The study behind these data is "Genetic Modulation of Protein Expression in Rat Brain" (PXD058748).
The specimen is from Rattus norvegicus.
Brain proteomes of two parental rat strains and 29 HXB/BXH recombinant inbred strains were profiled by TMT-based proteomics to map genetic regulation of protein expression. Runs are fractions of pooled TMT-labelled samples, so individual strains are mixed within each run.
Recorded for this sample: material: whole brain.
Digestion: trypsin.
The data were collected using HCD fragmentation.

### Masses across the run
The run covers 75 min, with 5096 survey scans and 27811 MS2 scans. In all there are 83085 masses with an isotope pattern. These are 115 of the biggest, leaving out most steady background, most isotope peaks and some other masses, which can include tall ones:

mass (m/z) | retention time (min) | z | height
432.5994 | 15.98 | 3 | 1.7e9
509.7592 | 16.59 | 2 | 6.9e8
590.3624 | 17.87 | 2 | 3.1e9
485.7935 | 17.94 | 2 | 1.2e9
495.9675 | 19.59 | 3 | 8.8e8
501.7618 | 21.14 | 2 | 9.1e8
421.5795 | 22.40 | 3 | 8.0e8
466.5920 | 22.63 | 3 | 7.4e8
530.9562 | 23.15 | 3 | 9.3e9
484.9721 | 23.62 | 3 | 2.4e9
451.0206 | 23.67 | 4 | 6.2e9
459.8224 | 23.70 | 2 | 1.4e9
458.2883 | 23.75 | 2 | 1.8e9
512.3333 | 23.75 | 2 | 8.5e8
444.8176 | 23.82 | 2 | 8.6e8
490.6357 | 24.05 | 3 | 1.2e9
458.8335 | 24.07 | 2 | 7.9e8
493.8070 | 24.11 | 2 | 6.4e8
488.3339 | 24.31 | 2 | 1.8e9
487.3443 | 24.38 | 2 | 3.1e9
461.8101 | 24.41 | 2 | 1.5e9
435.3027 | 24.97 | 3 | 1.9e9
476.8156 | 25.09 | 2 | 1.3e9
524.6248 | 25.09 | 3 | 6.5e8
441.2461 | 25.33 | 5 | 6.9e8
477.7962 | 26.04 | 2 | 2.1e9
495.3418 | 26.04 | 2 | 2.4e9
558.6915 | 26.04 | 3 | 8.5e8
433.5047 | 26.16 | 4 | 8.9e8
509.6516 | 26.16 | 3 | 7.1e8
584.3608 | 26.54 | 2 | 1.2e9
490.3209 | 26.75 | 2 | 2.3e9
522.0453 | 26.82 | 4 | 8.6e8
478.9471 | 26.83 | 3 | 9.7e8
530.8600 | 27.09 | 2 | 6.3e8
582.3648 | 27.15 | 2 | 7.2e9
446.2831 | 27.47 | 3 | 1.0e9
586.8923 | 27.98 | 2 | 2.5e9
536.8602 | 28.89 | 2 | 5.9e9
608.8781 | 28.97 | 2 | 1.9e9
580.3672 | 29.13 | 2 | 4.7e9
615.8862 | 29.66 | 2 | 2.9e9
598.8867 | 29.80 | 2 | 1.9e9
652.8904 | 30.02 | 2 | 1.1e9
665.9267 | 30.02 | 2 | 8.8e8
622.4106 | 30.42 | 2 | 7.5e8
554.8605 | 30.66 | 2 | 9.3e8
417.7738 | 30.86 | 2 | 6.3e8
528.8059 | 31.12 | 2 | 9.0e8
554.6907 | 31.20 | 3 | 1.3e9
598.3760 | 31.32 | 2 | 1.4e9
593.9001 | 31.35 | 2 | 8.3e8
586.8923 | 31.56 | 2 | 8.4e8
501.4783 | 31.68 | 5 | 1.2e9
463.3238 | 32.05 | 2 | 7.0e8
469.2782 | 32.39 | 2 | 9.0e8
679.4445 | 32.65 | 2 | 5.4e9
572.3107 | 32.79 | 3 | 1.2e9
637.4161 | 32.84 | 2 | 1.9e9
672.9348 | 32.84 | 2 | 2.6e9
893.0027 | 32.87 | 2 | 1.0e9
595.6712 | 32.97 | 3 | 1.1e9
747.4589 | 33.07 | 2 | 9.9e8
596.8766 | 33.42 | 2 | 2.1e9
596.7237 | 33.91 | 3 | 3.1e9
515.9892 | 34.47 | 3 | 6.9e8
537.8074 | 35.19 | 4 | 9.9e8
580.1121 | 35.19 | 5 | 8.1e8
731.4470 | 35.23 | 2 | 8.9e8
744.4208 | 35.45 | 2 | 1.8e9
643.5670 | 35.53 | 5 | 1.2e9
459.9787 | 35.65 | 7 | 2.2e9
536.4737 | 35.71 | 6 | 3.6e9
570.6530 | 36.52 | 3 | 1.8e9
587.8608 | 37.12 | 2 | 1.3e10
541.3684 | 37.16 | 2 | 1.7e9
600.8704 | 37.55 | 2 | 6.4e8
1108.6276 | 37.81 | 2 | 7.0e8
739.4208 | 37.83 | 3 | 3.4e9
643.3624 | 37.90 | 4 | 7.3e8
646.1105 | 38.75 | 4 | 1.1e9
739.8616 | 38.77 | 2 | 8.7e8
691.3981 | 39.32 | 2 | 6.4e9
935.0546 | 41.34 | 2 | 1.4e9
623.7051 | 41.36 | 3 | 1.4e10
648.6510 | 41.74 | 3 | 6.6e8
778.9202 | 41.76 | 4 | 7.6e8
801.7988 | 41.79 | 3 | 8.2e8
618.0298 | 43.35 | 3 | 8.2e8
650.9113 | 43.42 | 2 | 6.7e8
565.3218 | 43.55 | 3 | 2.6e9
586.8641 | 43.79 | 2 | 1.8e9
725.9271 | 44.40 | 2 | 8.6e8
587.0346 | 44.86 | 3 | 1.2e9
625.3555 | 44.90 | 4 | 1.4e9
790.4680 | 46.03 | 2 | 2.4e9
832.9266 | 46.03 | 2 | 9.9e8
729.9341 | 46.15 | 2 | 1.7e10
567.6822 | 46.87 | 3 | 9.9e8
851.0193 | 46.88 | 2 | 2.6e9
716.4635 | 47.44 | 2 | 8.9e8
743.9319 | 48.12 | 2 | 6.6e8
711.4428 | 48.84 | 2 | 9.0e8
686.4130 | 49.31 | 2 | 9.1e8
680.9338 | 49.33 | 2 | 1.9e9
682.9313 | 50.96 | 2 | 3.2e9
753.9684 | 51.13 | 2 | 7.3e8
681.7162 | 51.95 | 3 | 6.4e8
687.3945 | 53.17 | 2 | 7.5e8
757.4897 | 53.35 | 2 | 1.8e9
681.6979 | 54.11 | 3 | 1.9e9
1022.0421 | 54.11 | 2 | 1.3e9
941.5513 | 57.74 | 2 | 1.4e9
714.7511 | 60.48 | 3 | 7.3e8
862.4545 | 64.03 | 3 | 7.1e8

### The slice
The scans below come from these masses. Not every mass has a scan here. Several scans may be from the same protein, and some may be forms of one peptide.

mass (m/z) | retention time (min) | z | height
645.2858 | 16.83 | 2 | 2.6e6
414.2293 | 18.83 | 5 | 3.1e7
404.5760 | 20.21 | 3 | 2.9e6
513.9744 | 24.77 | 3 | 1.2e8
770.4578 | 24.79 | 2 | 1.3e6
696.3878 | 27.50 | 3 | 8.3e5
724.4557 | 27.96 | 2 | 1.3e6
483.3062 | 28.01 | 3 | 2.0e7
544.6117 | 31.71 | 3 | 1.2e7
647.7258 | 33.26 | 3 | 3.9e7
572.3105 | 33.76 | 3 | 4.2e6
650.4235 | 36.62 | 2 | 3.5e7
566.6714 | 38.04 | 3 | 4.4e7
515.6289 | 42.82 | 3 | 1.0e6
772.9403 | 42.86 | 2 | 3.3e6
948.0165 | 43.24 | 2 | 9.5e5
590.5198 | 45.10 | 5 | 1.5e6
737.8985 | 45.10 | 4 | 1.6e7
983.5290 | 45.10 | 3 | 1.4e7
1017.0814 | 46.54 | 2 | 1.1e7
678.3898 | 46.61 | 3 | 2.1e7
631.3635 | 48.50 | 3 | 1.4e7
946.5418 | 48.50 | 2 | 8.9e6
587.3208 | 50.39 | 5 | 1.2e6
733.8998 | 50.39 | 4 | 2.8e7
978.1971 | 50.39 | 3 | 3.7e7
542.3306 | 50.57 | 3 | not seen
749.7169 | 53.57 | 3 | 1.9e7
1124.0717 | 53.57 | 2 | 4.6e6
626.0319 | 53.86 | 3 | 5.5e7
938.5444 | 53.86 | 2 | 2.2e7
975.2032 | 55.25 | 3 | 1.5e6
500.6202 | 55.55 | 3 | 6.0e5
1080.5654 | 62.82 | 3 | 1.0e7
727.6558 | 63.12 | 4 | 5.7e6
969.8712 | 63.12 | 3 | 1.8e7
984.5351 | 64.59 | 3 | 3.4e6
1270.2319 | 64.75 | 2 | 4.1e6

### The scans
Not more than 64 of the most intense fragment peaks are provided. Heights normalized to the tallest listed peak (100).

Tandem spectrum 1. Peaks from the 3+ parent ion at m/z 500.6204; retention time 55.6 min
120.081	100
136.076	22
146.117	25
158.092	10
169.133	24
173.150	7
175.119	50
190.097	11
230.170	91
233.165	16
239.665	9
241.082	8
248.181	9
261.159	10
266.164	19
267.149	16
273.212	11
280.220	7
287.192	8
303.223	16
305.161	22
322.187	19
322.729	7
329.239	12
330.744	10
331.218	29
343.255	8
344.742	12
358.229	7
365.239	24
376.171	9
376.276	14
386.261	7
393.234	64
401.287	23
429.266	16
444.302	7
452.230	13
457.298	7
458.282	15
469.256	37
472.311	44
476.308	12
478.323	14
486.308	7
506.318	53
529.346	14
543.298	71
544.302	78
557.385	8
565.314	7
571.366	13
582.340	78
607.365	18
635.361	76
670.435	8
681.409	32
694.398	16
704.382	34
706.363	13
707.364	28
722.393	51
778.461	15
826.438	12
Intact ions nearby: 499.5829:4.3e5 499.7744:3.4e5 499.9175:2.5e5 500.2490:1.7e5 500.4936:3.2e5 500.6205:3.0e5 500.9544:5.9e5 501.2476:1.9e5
Peak labels:
imm F: 120.081
imm Y: 136.076
y1-NH3: 158.092
y1: 175.119
tag ion: 230.170
internal LF-CO: 233.165
internal LF: 261.159
y2-NH3: 305.161
y2: 322.187
a1: 365.239
b1: 393.234
y3-NH3: 452.230
y3: 469.256
a2: 478.323
b2: 506.318
y4-NH3: 565.314
y4: 582.340
a3: 607.365
b3: 635.361
y5: 681.409
a4: 694.398
b4-H2O: 704.382
b4: 722.393
y6: 778.461
Suggested sequence: [TMT6plex]-YIESPVLFFR 0.99

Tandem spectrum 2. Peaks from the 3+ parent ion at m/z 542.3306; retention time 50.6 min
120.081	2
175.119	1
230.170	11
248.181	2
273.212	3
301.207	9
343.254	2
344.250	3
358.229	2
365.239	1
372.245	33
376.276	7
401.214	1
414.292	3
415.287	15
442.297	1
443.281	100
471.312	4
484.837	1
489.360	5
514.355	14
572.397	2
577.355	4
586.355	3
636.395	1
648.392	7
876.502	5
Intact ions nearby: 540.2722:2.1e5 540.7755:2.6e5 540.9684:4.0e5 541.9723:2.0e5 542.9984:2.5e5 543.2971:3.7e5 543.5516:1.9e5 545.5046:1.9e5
Peak labels:
tag ion: 230.170
a1: 273.212
b1: 301.207
y1: 376.276
b2: 414.292
y2: 489.360
y3-CH4SO: 572.397
b3: 577.355
y3: 636.395
b4: 648.392
b6: 876.502
Suggested sequence: [TMT6plex]-AIYAIDLM[Oxidation]LK[TMT6plex] 0.99

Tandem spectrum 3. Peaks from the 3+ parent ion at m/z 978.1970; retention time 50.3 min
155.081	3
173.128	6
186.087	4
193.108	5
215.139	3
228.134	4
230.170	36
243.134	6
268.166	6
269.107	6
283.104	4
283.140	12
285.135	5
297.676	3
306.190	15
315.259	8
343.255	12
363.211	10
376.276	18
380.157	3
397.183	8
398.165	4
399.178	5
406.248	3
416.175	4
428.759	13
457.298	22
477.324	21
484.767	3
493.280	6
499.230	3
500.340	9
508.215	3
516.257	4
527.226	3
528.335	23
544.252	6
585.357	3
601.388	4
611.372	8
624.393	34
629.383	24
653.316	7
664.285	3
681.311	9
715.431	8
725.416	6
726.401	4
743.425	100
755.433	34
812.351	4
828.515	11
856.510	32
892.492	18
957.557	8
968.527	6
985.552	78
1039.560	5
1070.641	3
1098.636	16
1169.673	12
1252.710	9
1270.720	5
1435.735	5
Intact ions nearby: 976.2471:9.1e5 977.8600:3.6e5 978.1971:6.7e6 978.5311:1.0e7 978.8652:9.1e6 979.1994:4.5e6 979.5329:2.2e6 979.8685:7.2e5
Peak labels:
internal PG: 155.081
internal NA: 186.087
internal IE-CO: 215.139
internal NI: 228.134
tag ion: 230.170
internal IE: 243.134
internal HM: 269.107
internal QPG: 283.140
internal FH: 285.135
a1: 315.259
b1: 343.255
y1: 376.276
internal PGQN: 397.183
internal NFH: 399.178
internal FHM: 416.175
b2: 457.298
y2: 477.324
a3: 500.340
b3: 528.335
internal PGQNF: 544.252
a4: 601.388
b4-H2O: 611.372
y3: 624.393
b4: 629.383
internal PGQNFH: 681.311
a5: 715.431
b5-H2O: 725.416
b5-NH3: 726.401
b5: 743.425
y4: 755.433
a6: 828.515
b6: 856.510
y5: 892.492
a7: 957.557
b7-NH3: 968.527
b7: 985.552
y6: 1039.560
a8: 1070.641
b8: 1098.636
b9: 1169.673
b10-H2O: 1252.710
b10: 1270.720
y10: 1435.735
Suggested sequence: [TMT6plex]-LNATNIELATVQPGQNFHMFTK[TMT6plex] 0.99

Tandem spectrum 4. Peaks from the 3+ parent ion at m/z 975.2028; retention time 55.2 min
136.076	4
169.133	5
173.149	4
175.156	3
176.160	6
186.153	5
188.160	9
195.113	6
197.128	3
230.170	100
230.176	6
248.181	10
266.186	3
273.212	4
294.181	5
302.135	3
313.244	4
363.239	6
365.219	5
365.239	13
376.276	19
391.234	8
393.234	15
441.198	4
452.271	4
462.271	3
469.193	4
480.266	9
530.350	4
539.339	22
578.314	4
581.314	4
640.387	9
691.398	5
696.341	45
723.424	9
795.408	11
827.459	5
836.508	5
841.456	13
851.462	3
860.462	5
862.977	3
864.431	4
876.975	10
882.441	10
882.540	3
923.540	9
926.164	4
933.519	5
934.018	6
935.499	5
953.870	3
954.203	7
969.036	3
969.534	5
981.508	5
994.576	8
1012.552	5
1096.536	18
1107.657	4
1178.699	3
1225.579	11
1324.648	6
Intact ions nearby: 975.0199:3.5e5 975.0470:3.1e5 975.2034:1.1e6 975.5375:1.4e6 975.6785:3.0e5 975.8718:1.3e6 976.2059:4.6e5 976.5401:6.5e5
Peak labels:
imm Y: 136.076
tag ion: 230.170
internal DVS: 302.135
a1: 365.239
y1: 376.276
b1: 393.234
a2: 452.271
b2: 480.266
y2: 539.339
b3: 581.314
y3: 640.387
b4: 696.341
y4-CH4SO: 723.424
b5: 795.408
y5-CH4SO: 836.508
b11++: 841.456
b6-H2O: 864.431
b12++: 876.975
b6: 882.441
y6-CH4SO: 923.540
b13++: 933.519
b13++ M+1: 934.018
prec-CH4SO+++: 953.870
prec-CH4SO+++ M+1: 954.203
b14++: 969.036
prec-NH3+++: 969.534
b7: 981.508
y7-CH4SO: 994.576
b15++: 1012.552
b8: 1096.536
y8-CH4SO: 1107.657
y9-CH4SO: 1178.699
b9: 1225.579
b10: 1324.648
Suggested sequence: [TMT6plex]-YSTDVSVDEVK[TMT6plex]ALASLM[Oxidation]TYK[TMT6plex] 0.99

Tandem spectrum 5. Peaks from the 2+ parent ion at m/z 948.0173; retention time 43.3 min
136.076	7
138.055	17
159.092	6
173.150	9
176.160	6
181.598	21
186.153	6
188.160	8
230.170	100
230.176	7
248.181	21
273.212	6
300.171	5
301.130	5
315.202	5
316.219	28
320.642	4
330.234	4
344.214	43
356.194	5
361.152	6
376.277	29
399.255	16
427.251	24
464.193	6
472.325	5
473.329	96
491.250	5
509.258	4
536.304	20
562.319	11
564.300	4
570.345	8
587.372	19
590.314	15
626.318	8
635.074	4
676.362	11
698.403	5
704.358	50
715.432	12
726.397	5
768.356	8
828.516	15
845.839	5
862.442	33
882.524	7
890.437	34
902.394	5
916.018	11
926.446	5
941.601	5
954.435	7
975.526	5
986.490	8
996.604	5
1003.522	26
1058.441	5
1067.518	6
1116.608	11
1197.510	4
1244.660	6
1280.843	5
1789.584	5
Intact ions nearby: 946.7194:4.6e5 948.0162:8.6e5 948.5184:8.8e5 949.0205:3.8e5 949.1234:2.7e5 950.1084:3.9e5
Peak labels:
imm Y: 136.076
imm W: 159.092
tag ion: 230.170
a1: 316.219
b1: 344.214
internal LQN: 356.194
y1: 376.277
b2-CH4SO: 427.251
internal YNW: 464.193
y2: 473.329
b2: 491.250
y3-NH3: 570.345
y3: 587.372
b3-CH4SO: 590.314
a3: 626.318
y4-NH3: 698.403
b4-CH4SO: 704.358
y4: 715.432
b4: 768.356
y5: 828.516
b5-CH4SO: 890.437
prec-CH4SO++: 916.018
a5: 926.446
y6: 941.601
b5: 954.435
b6-CH4SO: 1003.522
b6: 1067.518
b7-CH4SO: 1116.608
b8-CH4SO: 1244.660
Suggested sequence: [TMT6plex]-NM[Oxidation]YNWLLQNPK[TMT6plex] 0.99

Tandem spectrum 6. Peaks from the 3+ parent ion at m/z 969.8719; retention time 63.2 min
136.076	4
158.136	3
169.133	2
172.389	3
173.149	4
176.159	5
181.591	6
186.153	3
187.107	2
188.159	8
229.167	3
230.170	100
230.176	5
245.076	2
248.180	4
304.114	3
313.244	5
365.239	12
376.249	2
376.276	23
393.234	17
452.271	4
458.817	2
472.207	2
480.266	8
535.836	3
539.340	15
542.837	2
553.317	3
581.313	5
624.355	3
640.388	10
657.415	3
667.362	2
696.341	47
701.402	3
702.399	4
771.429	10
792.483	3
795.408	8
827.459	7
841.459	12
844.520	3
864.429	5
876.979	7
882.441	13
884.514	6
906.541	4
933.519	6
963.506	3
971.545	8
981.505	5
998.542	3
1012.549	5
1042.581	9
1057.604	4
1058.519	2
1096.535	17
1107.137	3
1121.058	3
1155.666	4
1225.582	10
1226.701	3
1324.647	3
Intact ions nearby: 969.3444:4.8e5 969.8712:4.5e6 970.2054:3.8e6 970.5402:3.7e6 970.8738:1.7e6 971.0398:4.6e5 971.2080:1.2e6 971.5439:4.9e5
Relative to scan 4, the neutral mass is about 15.99 Da lighter. Shared peaks include scan 4's b10, b11++, b12++, b13++, b15++, y1, y2 and y3.
Peak labels:
imm Y: 136.076
internal VS: 187.107
tag ion: 230.170
internal DE: 245.076
internal STD: 304.114
a1: 365.239
y1: 376.276
b1: 393.234
a2: 452.271
b2: 480.266
y2: 539.340
a3: 553.317
b3: 581.313
y3: 640.388
internal EVK[TMT6plex]A: 657.415
b4: 696.341
internal DEVK[TMT6plex]: 701.402
y4: 771.429
y10++: 792.483
b5: 795.408
b11++: 841.459
b6-H2O: 864.429
b12++: 876.979
b6: 882.441
y5: 884.514
y12++: 906.541
b13++: 933.519
b7-H2O: 963.506
y6: 971.545
b7: 981.505
b15++: 1012.549
y7: 1042.581
b8: 1096.535
y8: 1155.666
b9: 1225.582
y9: 1226.701
b10: 1324.647
Suggested sequence: [TMT6plex]-YSTDVSVDEVK[TMT6plex]ALASLMTYK[TMT6plex] 0.99

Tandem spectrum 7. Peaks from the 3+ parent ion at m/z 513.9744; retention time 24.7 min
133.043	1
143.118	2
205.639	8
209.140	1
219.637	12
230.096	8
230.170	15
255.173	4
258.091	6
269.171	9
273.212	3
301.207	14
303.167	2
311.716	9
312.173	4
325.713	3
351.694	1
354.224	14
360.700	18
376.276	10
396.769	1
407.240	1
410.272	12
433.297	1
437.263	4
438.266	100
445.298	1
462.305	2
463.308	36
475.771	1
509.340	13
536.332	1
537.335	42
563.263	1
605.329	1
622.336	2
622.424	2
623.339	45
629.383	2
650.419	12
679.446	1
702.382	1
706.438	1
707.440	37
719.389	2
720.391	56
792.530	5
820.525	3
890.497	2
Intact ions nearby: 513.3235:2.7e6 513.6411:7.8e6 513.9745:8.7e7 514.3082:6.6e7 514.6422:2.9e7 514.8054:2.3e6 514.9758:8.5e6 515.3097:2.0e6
Peak labels:
imm C(cam): 133.043
b2++: 219.637
internal PC[Carbamidomethyl]-CO: 230.096
tag ion: 230.170
internal PC[Carbamidomethyl]: 258.091
b3++: 269.171
a1: 273.212
b1: 301.207
y3-H2O++: 303.167
y3++: 312.173
b4++: 325.713
y4-H2O++: 351.694
b5++: 354.224
y4++: 360.700
y1: 376.276
internal HVIG: 407.240
a2: 410.272
b2: 438.266
y2-H2O: 445.298
y2: 463.308
a3: 509.340
b3: 537.335
y3-H2O: 605.329
a4: 622.424
y3: 623.339
b4: 650.419
a5: 679.446
y4-H2O: 702.382
b5: 707.440
y4: 720.391
a6: 792.530
b6: 820.525
y6: 890.497
Suggested sequence: [TMT6plex]-AHVIGIPC[Carbamidomethyl]SK[TMT6plex] 0.99

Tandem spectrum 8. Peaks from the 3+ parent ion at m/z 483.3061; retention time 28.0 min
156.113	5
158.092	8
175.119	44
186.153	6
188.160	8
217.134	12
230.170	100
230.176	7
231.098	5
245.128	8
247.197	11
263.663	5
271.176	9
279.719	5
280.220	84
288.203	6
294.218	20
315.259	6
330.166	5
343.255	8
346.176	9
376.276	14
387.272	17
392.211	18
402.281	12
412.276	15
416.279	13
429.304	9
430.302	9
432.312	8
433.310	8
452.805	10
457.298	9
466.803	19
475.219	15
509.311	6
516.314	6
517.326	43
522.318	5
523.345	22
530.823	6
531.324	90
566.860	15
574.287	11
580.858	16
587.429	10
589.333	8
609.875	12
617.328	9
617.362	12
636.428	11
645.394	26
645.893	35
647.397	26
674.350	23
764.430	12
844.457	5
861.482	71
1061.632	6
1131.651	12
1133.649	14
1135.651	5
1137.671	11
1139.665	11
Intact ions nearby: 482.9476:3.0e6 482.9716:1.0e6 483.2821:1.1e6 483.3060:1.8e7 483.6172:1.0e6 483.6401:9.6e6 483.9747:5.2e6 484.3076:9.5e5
Peak labels:
y1-NH3: 158.092
y1: 175.119
tag ion: 230.170
y2-NH3: 271.176
y2: 288.203
b1++: 294.218
internal TEV: 330.166
internal PFT: 346.176
y3: 387.272
b3++: 416.279
b4++: 466.803
internal PFTE: 475.219
y4: 516.314
b5-H2O++: 522.318
b5++: 531.324
internal PFTEV: 574.287
b6++: 580.858
b1: 587.429
y5: 617.362
y6: 764.430
y7-NH3: 844.457
y7: 861.482
b5: 1061.632
Suggested sequence: [TMT6plex]-K[TMT6plex]PFTEVIR 0.99

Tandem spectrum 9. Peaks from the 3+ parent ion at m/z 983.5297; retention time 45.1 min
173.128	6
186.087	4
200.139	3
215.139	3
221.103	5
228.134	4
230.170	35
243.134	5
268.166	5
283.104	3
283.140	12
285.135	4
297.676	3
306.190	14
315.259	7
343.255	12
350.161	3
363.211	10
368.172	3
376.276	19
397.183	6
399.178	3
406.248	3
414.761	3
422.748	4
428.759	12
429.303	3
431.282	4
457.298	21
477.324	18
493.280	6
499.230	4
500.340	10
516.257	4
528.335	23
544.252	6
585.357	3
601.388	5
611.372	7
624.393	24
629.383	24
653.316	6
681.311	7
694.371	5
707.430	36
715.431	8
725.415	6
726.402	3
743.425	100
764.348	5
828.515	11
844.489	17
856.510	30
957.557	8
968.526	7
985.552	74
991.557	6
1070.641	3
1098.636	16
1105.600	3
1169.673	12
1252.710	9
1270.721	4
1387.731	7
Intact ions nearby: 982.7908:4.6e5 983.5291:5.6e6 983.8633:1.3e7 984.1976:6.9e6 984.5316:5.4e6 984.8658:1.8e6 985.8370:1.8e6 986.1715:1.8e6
Compared with scan 3, the neutral mass is about 16.00 Da heavier. Recurring here: that scan's b6, b7, b8, b9, b10, y1, y2 and y3.
Peak labels:
internal NA: 186.087
internal NI-CO: 200.139
internal IE-CO: 215.139
internal NI: 228.134
tag ion: 230.170
internal IE: 243.134
internal QPG: 283.140
internal FH: 285.135
a1: 315.259
b1: 343.255
y1: 376.276
internal PGQN: 397.183
internal NFH: 399.178
a2: 429.303
b2: 457.298
y2: 477.324
a3: 500.340
b3: 528.335
internal PGQNF: 544.252
a4: 601.388
b4-H2O: 611.372
y3: 624.393
b4: 629.383
internal PGQNFH: 681.311
y4-CH4SO: 707.430
a5: 715.431
b5-H2O: 725.415
b5-NH3: 726.402
b5: 743.425
a6: 828.515
y5-CH4SO: 844.489
b6: 856.510
a7: 957.557
b7-NH3: 968.526
b7: 985.552
y6-CH4SO: 991.557
a8: 1070.641
b8: 1098.636
y7-CH4SO: 1105.600
b9: 1169.673
b10-H2O: 1252.710
b10: 1270.721
y10-CH4SO: 1387.731
Suggested sequence: [TMT6plex]-LNATNIELATVQPGQNFHM[Oxidation]FTK[TMT6plex] 0.99

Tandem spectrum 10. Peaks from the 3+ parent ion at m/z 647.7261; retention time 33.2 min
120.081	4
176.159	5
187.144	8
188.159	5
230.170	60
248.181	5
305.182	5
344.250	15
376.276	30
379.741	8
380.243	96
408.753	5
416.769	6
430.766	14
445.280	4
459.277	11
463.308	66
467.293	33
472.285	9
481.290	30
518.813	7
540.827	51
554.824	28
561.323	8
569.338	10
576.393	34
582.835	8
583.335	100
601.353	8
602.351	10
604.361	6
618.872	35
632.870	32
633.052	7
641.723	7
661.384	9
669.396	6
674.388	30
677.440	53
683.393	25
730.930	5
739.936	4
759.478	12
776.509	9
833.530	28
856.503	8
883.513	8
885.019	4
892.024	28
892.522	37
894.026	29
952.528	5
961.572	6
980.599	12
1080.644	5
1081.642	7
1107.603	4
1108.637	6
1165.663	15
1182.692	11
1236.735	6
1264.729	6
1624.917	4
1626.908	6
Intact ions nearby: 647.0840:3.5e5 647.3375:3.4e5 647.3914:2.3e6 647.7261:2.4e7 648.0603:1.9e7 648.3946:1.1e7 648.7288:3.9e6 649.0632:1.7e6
Peak labels:
imm F: 120.081
tag ion: 230.170
y1: 376.276
b3++: 380.243
y6-NH3++: 408.753
b4++: 430.766
y2: 463.308
b5-H2O++: 472.285
b5++: 481.290
b6++: 554.824
y3: 576.393
b7++: 583.335
b8++: 632.870
prec-H2O+++: 641.723
b9-H2O++: 674.388
y4: 677.440
b9++: 683.393
b10-H2O++: 730.930
b10++: 739.936
b3: 759.478
y5: 776.509
y6: 833.530
b5: 961.572
y7: 980.599
a6: 1080.644
y8: 1081.642
b6: 1108.637
b7: 1165.663
y9: 1182.692
a8: 1236.735
b8: 1264.729
Suggested sequence: [TMT6plex]-GK[TMT6plex]DTTFGVTLSK[TMT6plex] 0.99

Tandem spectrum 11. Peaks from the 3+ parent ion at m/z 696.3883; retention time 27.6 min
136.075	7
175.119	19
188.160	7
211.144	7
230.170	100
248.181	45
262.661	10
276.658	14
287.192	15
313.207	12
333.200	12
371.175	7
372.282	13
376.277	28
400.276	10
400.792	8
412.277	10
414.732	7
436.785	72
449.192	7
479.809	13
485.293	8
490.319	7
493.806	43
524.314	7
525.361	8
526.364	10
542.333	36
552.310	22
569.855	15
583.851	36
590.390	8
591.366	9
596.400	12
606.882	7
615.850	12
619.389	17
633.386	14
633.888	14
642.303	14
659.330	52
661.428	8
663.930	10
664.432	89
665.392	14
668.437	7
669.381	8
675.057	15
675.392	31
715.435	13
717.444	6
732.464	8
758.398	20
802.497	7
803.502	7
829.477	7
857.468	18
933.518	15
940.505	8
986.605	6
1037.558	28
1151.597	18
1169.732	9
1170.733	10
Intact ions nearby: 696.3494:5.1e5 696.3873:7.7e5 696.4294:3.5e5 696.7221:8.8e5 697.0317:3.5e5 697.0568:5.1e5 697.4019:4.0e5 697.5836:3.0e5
Peak labels:
y1: 175.119
tag ion: 230.170
b1: 287.192
internal PLC[Carbamidomethyl]: 371.175
a2: 372.282
b2: 400.276
b4++: 436.785
y3: 449.192
b5-NH3++: 485.293
b5++: 493.806
b6++: 542.333
b7++: 615.850
y5-NH3: 642.303
y5: 659.330
prec-CH4SO+++: 675.057
prec-CH4SO+++ M+1: 675.392
y6: 758.398
y7: 857.468
y8-CH4SO: 940.505
b5: 986.605
y9-CH4SO: 1037.558
y10-CH4SO: 1151.597
Suggested sequence: [TMT6plex]-GIK[TMT6plex]DNPM[Oxidation]VVPLC[Carbamidomethyl]NR 0.99

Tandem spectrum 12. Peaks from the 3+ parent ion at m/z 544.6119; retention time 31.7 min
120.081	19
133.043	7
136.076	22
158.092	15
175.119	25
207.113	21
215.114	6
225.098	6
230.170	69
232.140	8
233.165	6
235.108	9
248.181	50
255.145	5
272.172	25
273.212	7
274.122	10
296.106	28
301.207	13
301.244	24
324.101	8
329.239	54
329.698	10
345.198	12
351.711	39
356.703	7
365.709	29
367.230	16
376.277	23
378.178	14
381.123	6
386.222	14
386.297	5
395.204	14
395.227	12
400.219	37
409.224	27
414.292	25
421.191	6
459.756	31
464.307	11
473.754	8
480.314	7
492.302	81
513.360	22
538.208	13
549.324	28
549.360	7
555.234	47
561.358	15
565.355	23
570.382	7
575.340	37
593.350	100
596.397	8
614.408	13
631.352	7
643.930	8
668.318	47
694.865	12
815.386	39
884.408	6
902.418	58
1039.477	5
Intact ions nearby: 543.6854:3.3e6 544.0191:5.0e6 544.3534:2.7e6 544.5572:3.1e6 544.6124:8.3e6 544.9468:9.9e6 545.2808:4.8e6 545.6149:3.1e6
Peak labels:
imm F: 120.081
imm C(cam): 133.043
imm Y: 136.076
y1-NH3: 158.092
y1: 175.119
internal SF-CO: 207.113
y2-NH3: 215.114
internal HS: 225.098
tag ion: 230.170
y2: 232.140
internal SF: 235.108
internal LC[Carbamidomethyl]: 274.122
internal C[Carbamidomethyl]Y-CO: 296.106
a1: 301.244
internal C[Carbamidomethyl]Y: 324.101
b1: 329.239
b4-H2O++: 356.703
b4++: 365.709
y3-NH3: 378.178
internal C[Carbamidomethyl]YG: 381.123
y3: 395.204
b5-H2O++: 400.219
b5++: 409.224
internal FLC[Carbamidomethyl]: 421.191
a2: 464.307
b6-H2O++: 473.754
b2: 492.302
y4-NH3: 538.208
y4: 555.234
a3: 565.355
b3-H2O: 575.340
b3: 593.350
y5: 668.318
y6: 815.386
y7-H2O: 884.408
y7: 902.418
y8: 1039.477
Suggested sequence: [TMT6plex]-VYTHSFLC[Carbamidomethyl]YGR 0.99

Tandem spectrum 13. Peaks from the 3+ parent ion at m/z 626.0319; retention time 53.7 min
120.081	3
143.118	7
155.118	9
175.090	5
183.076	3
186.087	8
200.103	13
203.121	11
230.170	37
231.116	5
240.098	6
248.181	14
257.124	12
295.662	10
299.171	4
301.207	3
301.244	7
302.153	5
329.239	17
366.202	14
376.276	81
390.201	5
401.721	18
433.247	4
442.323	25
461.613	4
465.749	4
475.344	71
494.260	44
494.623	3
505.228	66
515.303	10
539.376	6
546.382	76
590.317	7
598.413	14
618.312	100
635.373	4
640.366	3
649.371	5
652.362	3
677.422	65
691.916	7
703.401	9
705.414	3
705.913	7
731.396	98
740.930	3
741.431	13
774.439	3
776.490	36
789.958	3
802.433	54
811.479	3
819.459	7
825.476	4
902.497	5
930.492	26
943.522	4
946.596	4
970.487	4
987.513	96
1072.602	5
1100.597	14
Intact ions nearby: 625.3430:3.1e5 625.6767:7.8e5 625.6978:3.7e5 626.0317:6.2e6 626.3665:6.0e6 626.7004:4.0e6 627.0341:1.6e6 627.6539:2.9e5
Peak labels:
internal QG: 186.087
internal AQ: 200.103
internal VM-CO: 203.121
tag ion: 230.170
internal VM: 231.116
internal AQG: 257.124
internal QGI: 299.171
internal VMA: 302.153
y1: 376.276
b1: 390.201
y2: 475.344
b2: 505.228
y3: 546.382
a3: 590.317
b3: 618.312
y4: 677.422
a4: 703.401
b4: 731.396
a5: 774.439
y5: 776.490
b5: 802.433
a6: 902.497
b6: 930.492
y7: 946.596
b7-NH3: 970.487
b7: 987.513
a8: 1072.602
b8: 1100.597
Suggested sequence: [TMT6plex]-C[Carbamidomethyl]DIIAQGIVMAVK[TMT6plex] 0.99

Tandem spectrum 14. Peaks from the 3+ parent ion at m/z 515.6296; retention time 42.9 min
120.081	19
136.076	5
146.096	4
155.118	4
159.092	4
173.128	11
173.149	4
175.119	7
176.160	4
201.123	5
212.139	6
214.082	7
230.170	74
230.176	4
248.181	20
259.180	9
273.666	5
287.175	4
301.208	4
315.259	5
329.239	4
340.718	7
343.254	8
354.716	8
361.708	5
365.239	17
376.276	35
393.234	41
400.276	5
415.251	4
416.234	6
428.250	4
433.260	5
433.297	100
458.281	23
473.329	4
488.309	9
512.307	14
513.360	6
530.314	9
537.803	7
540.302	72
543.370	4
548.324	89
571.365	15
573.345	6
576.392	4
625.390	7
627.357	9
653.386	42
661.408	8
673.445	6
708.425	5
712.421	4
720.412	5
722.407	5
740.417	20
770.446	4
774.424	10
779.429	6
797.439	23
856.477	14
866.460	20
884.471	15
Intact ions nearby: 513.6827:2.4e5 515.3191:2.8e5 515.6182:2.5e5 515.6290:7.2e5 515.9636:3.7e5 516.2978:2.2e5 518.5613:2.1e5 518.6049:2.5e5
Peak labels:
imm F: 120.081
imm Y: 136.076
internal LS-CO: 173.128
internal LS: 201.123
tag ion: 230.170
a1: 365.239
y1: 376.276
b1: 393.234
y2: 433.297
a2: 512.307
y3-H2O: 530.314
b2: 540.302
y3: 548.324
a3: 625.390
b3: 653.386
y4: 661.408
a4: 712.421
b4-H2O: 722.407
b4: 740.417
b5-H2O: 779.429
b5: 797.439
a6: 856.477
b6-H2O: 866.460
b6: 884.471
Suggested sequence: [TMT6plex]-YFLSGSLDGK[TMT6plex] 0.99

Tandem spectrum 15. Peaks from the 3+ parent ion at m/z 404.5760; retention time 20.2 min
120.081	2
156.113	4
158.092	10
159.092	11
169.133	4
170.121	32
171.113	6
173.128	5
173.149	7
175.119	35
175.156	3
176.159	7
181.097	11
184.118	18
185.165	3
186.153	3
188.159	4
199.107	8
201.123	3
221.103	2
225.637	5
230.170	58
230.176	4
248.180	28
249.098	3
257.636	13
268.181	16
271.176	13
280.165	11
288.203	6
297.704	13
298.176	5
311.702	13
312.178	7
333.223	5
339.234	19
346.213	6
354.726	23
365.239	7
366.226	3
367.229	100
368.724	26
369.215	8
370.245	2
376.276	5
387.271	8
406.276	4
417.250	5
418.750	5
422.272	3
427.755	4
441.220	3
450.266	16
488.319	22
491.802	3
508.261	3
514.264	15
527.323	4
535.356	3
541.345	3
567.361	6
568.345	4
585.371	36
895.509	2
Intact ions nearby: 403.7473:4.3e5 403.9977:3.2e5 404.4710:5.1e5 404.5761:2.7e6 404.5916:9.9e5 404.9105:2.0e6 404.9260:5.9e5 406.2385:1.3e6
Peak labels:
y1-NH3: 158.092
internal PT-CO: 171.113
internal TV-CO: 173.128
y1: 175.119
internal PT-H2O: 181.097
b1++: 184.118
internal PT: 199.107
internal TV: 201.123
tag ion: 230.170
b2++: 257.636
y2-NH3: 271.176
internal PTV-H2O: 280.165
y2: 288.203
internal PTV: 298.176
a1: 339.234
b1: 367.229
y3-NH3: 370.245
y3: 387.271
b2-CH4SO: 450.266
y4: 488.319
b2: 514.264
y5-H2O: 567.361
y5-NH3: 568.345
y5: 585.371
Suggested sequence: [TMT6plex]-HM[Oxidation]LPTVLR 0.99

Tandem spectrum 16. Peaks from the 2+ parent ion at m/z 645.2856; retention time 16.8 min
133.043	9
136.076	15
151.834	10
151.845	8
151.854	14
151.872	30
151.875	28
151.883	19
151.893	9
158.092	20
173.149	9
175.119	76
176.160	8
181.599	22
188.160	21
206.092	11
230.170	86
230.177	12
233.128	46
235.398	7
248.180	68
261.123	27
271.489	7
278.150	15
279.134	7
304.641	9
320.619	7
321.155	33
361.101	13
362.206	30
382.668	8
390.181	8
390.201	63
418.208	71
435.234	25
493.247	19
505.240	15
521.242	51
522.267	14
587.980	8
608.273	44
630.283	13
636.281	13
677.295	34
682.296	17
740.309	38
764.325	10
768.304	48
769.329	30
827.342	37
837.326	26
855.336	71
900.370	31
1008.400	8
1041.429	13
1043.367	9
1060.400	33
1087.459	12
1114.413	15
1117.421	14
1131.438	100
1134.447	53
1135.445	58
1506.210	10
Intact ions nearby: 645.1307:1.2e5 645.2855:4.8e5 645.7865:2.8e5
Peak labels:
imm C(cam): 133.043
imm Y: 136.076
y1-NH3: 158.092
y1: 175.119
tag ion: 230.170
internal PY-CO: 233.128
internal PY: 261.123
y2-NH3: 321.155
a1: 362.206
b1: 390.201
y3-NH3: 418.208
y3: 435.234
a2: 493.247
y4-NH3: 505.240
b2: 521.242
y4: 522.267
b3: 608.273
prec-H2O++: 636.281
y5: 682.296
a4: 740.309
b4: 768.304
y6: 769.329
a5: 827.342
b5-H2O: 837.326
b5: 855.336
y7: 900.370
Suggested sequence: [TMT6plex]-C[Carbamidomethyl]MSC[Carbamidomethyl]SPYR 0.99

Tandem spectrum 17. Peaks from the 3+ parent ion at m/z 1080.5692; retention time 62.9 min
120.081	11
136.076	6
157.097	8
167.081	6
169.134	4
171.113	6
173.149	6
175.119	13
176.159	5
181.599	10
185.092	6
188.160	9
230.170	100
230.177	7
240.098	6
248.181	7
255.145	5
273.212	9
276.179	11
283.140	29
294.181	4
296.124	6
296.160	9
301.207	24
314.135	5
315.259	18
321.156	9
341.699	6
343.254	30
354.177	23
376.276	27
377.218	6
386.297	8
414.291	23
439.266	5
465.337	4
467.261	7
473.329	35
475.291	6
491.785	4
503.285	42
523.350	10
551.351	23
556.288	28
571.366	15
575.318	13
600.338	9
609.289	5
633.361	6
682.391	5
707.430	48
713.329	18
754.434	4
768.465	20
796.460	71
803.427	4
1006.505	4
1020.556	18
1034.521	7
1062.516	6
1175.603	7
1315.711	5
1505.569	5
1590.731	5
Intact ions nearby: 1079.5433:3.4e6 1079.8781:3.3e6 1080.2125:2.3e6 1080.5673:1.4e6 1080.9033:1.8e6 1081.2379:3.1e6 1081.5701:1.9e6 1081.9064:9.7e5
Peak labels:
imm F: 120.081
tag ion: 230.170
internal PGQ: 283.140
internal PPV: 294.181
internal PSE-H2O: 296.124
internal PPT: 296.160
internal PSE: 314.135
a1: 315.259
b1: 343.254
internal PGQA: 354.177
y1: 376.276
internal PGQAL: 467.261
a2: 475.291
b2: 503.285
y2: 523.350
b3: 600.338
internal PPTPSE: 609.289
y4: 707.430
a5: 768.465
b5: 796.460
y7: 1020.556
y10: 1315.711
Suggested sequence: [TMT6plex]-LC[Carbamidomethyl]PPVPGQALMDMVVSPPTPSEPSFK[TMT6plex] 0.90

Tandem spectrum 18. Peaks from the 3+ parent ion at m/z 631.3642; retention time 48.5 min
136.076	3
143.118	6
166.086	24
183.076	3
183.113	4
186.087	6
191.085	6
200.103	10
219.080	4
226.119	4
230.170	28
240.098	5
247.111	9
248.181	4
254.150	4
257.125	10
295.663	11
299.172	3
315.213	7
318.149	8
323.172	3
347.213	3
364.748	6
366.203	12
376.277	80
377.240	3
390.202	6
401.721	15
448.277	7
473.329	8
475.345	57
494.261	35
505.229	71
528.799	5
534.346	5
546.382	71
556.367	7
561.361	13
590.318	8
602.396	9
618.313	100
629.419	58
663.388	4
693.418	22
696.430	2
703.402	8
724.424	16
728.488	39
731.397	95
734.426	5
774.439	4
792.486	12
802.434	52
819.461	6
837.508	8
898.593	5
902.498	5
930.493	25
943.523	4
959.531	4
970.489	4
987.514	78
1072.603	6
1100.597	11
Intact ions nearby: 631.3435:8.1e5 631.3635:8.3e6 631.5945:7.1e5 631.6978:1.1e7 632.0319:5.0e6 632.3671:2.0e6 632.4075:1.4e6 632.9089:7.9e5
Compared with scan 13, the neutral mass is about 16.00 Da heavier. Shared peaks include that scan's b4, b5, b6, b7, b8, y1, y2 and y3. Shifted by that mass: that scan's y4 to 693.418, y5 to 792.486.
Peak labels:
internal QG: 186.087
internal M[Oxidation]A-CO: 191.085
internal AQ: 200.103
internal M[Oxidation]A: 219.080
tag ion: 230.170
internal VM[Oxidation]: 247.111
internal AQG: 257.125
internal QGI: 299.172
y4-CH4SO++: 315.213
internal VM[Oxidation]A: 318.149
y4++: 347.213
y1: 376.277
b1: 390.202
y2: 475.345
b2: 505.229
y3: 546.382
a3: 590.318
b3: 618.313
y4-CH4SO: 629.419
y4: 693.418
a4: 703.402
y5-CH4SO: 728.488
b4: 731.397
a5: 774.439
y5: 792.486
b5: 802.434
y7-CH4SO: 898.593
a6: 902.498
b6: 930.493
b7-NH3: 970.489
b7: 987.514
a8: 1072.603
b8: 1100.597
Suggested sequence: [TMT6plex]-C[Carbamidomethyl]DIIAQGIVM[Oxidation]AVK[TMT6plex] 0.99

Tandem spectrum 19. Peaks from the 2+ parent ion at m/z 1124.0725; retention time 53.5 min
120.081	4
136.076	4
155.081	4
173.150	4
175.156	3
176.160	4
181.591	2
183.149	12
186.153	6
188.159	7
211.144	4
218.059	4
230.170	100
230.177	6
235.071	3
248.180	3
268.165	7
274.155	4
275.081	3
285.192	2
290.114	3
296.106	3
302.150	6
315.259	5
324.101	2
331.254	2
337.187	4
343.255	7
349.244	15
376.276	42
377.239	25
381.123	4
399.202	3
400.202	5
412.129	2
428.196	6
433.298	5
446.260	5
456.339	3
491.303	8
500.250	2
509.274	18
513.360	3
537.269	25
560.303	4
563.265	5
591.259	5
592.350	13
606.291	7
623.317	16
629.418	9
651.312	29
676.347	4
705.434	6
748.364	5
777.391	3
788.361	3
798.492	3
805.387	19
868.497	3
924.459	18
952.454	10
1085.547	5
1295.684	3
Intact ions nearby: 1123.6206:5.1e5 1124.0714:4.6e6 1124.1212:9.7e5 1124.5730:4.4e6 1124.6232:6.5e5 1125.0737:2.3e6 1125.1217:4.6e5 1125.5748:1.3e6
Peak labels:
imm F: 120.081
imm Y: 136.076
internal PG: 155.081
internal PI-CO: 183.149
internal PI: 211.144
internal GC[Carbamidomethyl]: 218.059
tag ion: 230.170
internal PIG: 268.165
internal C[Carbamidomethyl]N: 275.081
internal C[Carbamidomethyl]Y-CO: 296.106
internal PGF: 302.150
internal C[Carbamidomethyl]Y: 324.101
a1: 349.244
y1: 376.276
b1: 377.239
internal GC[Carbamidomethyl]Y: 381.123
internal PGFP: 399.202
internal PIGC[Carbamidomethyl]: 428.196
y2: 491.303
a2: 509.274
b2: 537.269
internal PIGC[Carbamidomethyl]Y: 591.259
y3: 592.350
a3: 623.317
b3: 651.312
y4: 705.434
b4: 748.364
a5: 777.391
b5-NH3: 788.361
b5: 805.387
y5: 868.497
a6: 924.459
b6: 952.454
y7: 1085.547
y9: 1295.684
Suggested sequence: [TMT6plex]-FC[Carbamidomethyl]NPGFPIGC[Carbamidomethyl]YITDK[TMT6plex] 0.99

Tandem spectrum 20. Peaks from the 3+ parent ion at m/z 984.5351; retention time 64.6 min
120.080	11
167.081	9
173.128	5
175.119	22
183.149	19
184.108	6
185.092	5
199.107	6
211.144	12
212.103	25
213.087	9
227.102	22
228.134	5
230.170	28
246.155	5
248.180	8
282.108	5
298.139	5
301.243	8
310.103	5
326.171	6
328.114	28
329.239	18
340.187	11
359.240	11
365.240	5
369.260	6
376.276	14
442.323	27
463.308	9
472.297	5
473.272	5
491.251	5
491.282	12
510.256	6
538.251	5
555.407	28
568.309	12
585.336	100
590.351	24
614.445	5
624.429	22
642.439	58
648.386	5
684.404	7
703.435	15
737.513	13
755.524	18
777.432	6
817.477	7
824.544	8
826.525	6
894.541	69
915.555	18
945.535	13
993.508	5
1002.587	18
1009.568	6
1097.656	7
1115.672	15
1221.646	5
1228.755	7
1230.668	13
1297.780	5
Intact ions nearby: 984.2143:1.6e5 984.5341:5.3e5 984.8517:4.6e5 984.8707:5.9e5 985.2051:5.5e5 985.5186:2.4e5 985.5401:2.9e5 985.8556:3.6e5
Peak labels:
imm F: 120.080
tag ion: 230.170
y1: 376.276
y2: 463.308
b2-H2O: 473.272
b2: 491.282
b3: 590.351
y4: 648.386
b4: 703.435
y5: 777.432
b5: 817.477
b6: 945.535
y7: 993.508
b9: 1230.668
Suggested sequence: [TMT6plex]-NFVINQIGDILVQQFSEENASK[TMT6plex] 0.99

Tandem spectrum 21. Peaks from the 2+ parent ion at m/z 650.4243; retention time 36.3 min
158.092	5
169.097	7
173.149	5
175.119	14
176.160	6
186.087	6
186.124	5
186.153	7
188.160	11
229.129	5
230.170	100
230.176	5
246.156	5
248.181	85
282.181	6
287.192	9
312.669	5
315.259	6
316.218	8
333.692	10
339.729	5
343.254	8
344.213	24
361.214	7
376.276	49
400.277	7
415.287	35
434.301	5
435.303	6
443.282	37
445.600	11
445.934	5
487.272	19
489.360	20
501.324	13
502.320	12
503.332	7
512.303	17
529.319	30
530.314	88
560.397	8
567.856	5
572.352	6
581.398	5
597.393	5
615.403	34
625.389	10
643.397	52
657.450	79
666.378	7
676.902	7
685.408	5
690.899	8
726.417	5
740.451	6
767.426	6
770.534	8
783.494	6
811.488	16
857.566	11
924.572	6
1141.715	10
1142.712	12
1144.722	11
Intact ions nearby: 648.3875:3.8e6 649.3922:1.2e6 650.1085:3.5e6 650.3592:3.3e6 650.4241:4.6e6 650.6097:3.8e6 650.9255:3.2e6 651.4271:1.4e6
Peak labels:
internal PA: 169.097
tag ion: 230.170
internal LPA: 282.181
b1: 287.192
a2: 316.218
b2: 344.213
y1: 376.276
a3: 415.287
b3: 443.282
y2: 489.360
a4: 502.320
b4-H2O: 512.303
b4: 530.314
y3: 560.397
a5: 615.403
b5-H2O: 625.389
b5: 643.397
y4: 657.450
b6: 740.451
y5: 770.534
a7: 783.494
b7: 811.488
y6: 857.566
b8: 924.572
Suggested sequence: [TMT6plex]-GGVSLPALK[TMT6plex] 0.99

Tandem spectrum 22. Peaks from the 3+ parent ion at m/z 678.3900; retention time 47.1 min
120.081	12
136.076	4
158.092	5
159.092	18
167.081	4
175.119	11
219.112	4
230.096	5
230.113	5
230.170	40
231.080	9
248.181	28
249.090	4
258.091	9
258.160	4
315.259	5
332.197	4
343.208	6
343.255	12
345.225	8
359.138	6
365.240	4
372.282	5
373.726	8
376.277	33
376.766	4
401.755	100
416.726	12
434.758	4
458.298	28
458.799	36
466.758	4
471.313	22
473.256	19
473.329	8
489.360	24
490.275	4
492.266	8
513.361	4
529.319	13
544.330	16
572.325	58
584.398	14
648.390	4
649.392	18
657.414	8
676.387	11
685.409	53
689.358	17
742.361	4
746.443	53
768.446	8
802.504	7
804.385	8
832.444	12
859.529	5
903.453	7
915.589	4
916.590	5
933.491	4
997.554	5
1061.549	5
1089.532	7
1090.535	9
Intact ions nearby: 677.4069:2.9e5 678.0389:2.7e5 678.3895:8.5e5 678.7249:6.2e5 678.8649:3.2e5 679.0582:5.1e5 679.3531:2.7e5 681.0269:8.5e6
Peak labels:
tag ion: 230.170
y4++: 373.726
y1: 376.277
b2: 473.256
y2: 489.360
a3: 544.330
b3: 572.325
y3: 649.392
a4: 657.414
b4: 685.409
y4: 746.443
b5-CH4SO: 768.446
b5: 832.444
y5: 859.529
b6: 933.491
b7-CH4SO: 997.554
b7: 1061.549
Suggested sequence: [TMT6plex]-ENVIM[Oxidation]TQILPC[Carbamidomethyl]IK[TMT6plex] 0.99

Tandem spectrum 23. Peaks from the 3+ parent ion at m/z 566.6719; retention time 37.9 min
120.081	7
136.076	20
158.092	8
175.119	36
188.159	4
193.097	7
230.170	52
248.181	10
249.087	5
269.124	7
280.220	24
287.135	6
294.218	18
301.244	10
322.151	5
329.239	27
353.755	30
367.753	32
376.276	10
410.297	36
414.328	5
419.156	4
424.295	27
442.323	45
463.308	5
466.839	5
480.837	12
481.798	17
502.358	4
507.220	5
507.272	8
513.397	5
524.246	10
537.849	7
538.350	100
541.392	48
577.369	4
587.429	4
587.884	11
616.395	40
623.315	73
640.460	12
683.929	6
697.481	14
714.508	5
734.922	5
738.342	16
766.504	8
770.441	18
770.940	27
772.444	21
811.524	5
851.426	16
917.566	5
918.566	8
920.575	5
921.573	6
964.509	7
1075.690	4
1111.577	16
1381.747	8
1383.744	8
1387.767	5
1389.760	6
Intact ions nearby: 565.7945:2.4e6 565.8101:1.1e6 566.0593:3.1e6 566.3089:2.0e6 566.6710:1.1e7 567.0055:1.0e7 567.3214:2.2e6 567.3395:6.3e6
Peak labels:
imm F: 120.081
imm Y: 136.076
y1-NH3: 158.092
y1: 175.119
tag ion: 230.170
y2-NH3: 287.135
b1++: 294.218
b2++: 367.753
b3++: 424.295
b4++: 480.837
y4-NH3: 507.220
y4: 524.246
b5++: 538.350
b1: 587.429
b6++: 587.884
b7++: 616.395
y5: 623.315
y6: 738.342
y7: 851.426
y8: 964.509
b5: 1075.690
y9: 1111.577
Suggested sequence: [TMT6plex]-K[TMT6plex]FIIDVGYER 0.99

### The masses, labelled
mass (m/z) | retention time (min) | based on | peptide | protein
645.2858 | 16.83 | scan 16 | [TMT6plex]-C[Carbamidomethyl]MSC[Carbamidomethyl]SPYR | Ptprz1
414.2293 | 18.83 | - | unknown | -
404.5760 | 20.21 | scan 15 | [TMT6plex]-HM[Oxidation]LPTVLR | Ppp2r1a
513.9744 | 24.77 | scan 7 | [TMT6plex]-AHVIGIPC[Carbamidomethyl]SK[TMT6plex] | Omg
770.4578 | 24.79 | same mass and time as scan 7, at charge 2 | [TMT6plex]-AHVIGIPC[Carbamidomethyl]SK[TMT6plex] | Omg
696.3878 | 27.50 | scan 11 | [TMT6plex]-GIK[TMT6plex]DNPM[Oxidation]VVPLC[Carbamidomethyl]NR | Vars1
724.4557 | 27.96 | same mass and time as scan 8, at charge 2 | [TMT6plex]-K[TMT6plex]PFTEVIR | Gpt
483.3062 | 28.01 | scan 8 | [TMT6plex]-K[TMT6plex]PFTEVIR | Gpt
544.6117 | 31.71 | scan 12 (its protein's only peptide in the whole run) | [TMT6plex]-VYTHSFLC[Carbamidomethyl]YGR | Entpd2 (rests on one peptide)
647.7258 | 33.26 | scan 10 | [TMT6plex]-GK[TMT6plex]DTTFGVTLSK[TMT6plex] | Omg
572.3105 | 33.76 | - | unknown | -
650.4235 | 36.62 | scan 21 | [TMT6plex]-GGVSLPALK[TMT6plex] | H1-5
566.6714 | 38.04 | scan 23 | [TMT6plex]-K[TMT6plex]FIIDVGYER | a variant or close relative of Actr3
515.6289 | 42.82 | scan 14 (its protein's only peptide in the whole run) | [TMT6plex]-YFLSGSLDGK[TMT6plex] | Wdr44 (rests on one peptide)
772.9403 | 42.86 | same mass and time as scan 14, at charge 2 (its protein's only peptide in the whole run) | [TMT6plex]-YFLSGSLDGK[TMT6plex] | Wdr44 (rests on one peptide)
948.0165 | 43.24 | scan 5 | [TMT6plex]-NM[Oxidation]YNWLLQNPK[TMT6plex] | Dnajc6
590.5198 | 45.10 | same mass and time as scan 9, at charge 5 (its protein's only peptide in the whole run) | [TMT6plex]-LNATNIELATVQPGQNFHM[Oxidation]FTK[TMT6plex] | Psma5 (rests on one peptide)
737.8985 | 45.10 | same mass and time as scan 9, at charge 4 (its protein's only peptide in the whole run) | [TMT6plex]-LNATNIELATVQPGQNFHM[Oxidation]FTK[TMT6plex] | Psma5 (rests on one peptide)
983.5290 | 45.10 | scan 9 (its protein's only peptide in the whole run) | [TMT6plex]-LNATNIELATVQPGQNFHM[Oxidation]FTK[TMT6plex] | Psma5 (rests on one peptide)
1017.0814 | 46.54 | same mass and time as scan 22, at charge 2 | [TMT6plex]-ENVIM[Oxidation]TQILPC[Carbamidomethyl]IK[TMT6plex] | Ppp2r1a
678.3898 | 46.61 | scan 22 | [TMT6plex]-ENVIM[Oxidation]TQILPC[Carbamidomethyl]IK[TMT6plex] | Ppp2r1a
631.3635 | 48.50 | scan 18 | [TMT6plex]-C[Carbamidomethyl]DIIAQGIVM[Oxidation]AVK[TMT6plex] | Sucla2
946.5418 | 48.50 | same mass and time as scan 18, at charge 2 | [TMT6plex]-C[Carbamidomethyl]DIIAQGIVM[Oxidation]AVK[TMT6plex] | Sucla2
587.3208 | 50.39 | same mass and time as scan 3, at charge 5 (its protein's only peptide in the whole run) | [TMT6plex]-LNATNIELATVQPGQNFHMFTK[TMT6plex] | Psma5 (rests on one peptide)
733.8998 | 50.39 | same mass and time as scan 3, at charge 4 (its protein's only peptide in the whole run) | [TMT6plex]-LNATNIELATVQPGQNFHMFTK[TMT6plex] | Psma5 (rests on one peptide)
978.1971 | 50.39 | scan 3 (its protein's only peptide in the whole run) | [TMT6plex]-LNATNIELATVQPGQNFHMFTK[TMT6plex] | Psma5 (rests on one peptide)
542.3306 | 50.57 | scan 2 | [TMT6plex]-AIYAIDLM[Oxidation]LK[TMT6plex] | Ttll12
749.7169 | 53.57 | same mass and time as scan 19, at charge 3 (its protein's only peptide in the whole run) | [TMT6plex]-FC[Carbamidomethyl]NPGFPIGC[Carbamidomethyl]YITDK[TMT6plex] | Tm9sf2 (rests on one peptide)
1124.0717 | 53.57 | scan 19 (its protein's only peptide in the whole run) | [TMT6plex]-FC[Carbamidomethyl]NPGFPIGC[Carbamidomethyl]YITDK[TMT6plex] | Tm9sf2 (rests on one peptide)
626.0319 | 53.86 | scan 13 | [TMT6plex]-C[Carbamidomethyl]DIIAQGIVMAVK[TMT6plex] | Sucla2
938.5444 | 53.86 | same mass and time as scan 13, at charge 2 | [TMT6plex]-C[Carbamidomethyl]DIIAQGIVMAVK[TMT6plex] | Sucla2
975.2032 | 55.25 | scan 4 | [TMT6plex]-YSTDVSVDEVK[TMT6plex]ALASLM[Oxidation]TYK[TMT6plex] | Glud1
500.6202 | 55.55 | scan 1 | [TMT6plex]-YIESPVLFFR | Ttll12
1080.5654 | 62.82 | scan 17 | [TMT6plex]-LC[Carbamidomethyl]PPVPGQALMDMVVSPPTPSEPSFK[TMT6plex] | Gpt
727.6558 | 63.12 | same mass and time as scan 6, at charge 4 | [TMT6plex]-YSTDVSVDEVK[TMT6plex]ALASLMTYK[TMT6plex] | Glud1
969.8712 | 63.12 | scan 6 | [TMT6plex]-YSTDVSVDEVK[TMT6plex]ALASLMTYK[TMT6plex] | Glud1
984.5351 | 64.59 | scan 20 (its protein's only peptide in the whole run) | [TMT6plex]-NFVINQIGDILVQQFSEENASK[TMT6plex] | Arhgef28 (rests on one peptide)
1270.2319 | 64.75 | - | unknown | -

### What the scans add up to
- Scans 1 and 2: 2 peptides of Tubulin tyrosine ligase like 12 (Ttll12, D4A1Q9). These scans cover residues 496-505 and 623-632 of its 688 residues.
- Scans 7 and 10: 2 peptides of Oligodendrocyte-myelin glycoprotein (Omg, F7EYB9). These scans cover residues 250-259 and 312-323 of its 443 residues.
- Scans 8 and 17: 2 peptides of Alanine aminotransferase 1 (Gpt, P25409). These scans cover residues 58-65 and 348-373 of its 496 residues.
- Scans 15 and 22: 2 peptides of Protein phosphatase 2 scaffold subunit A alpha (Ppp2r1a, A0ABK0M661). These scans cover residues 319-331 and 520-527 of its 593 residues.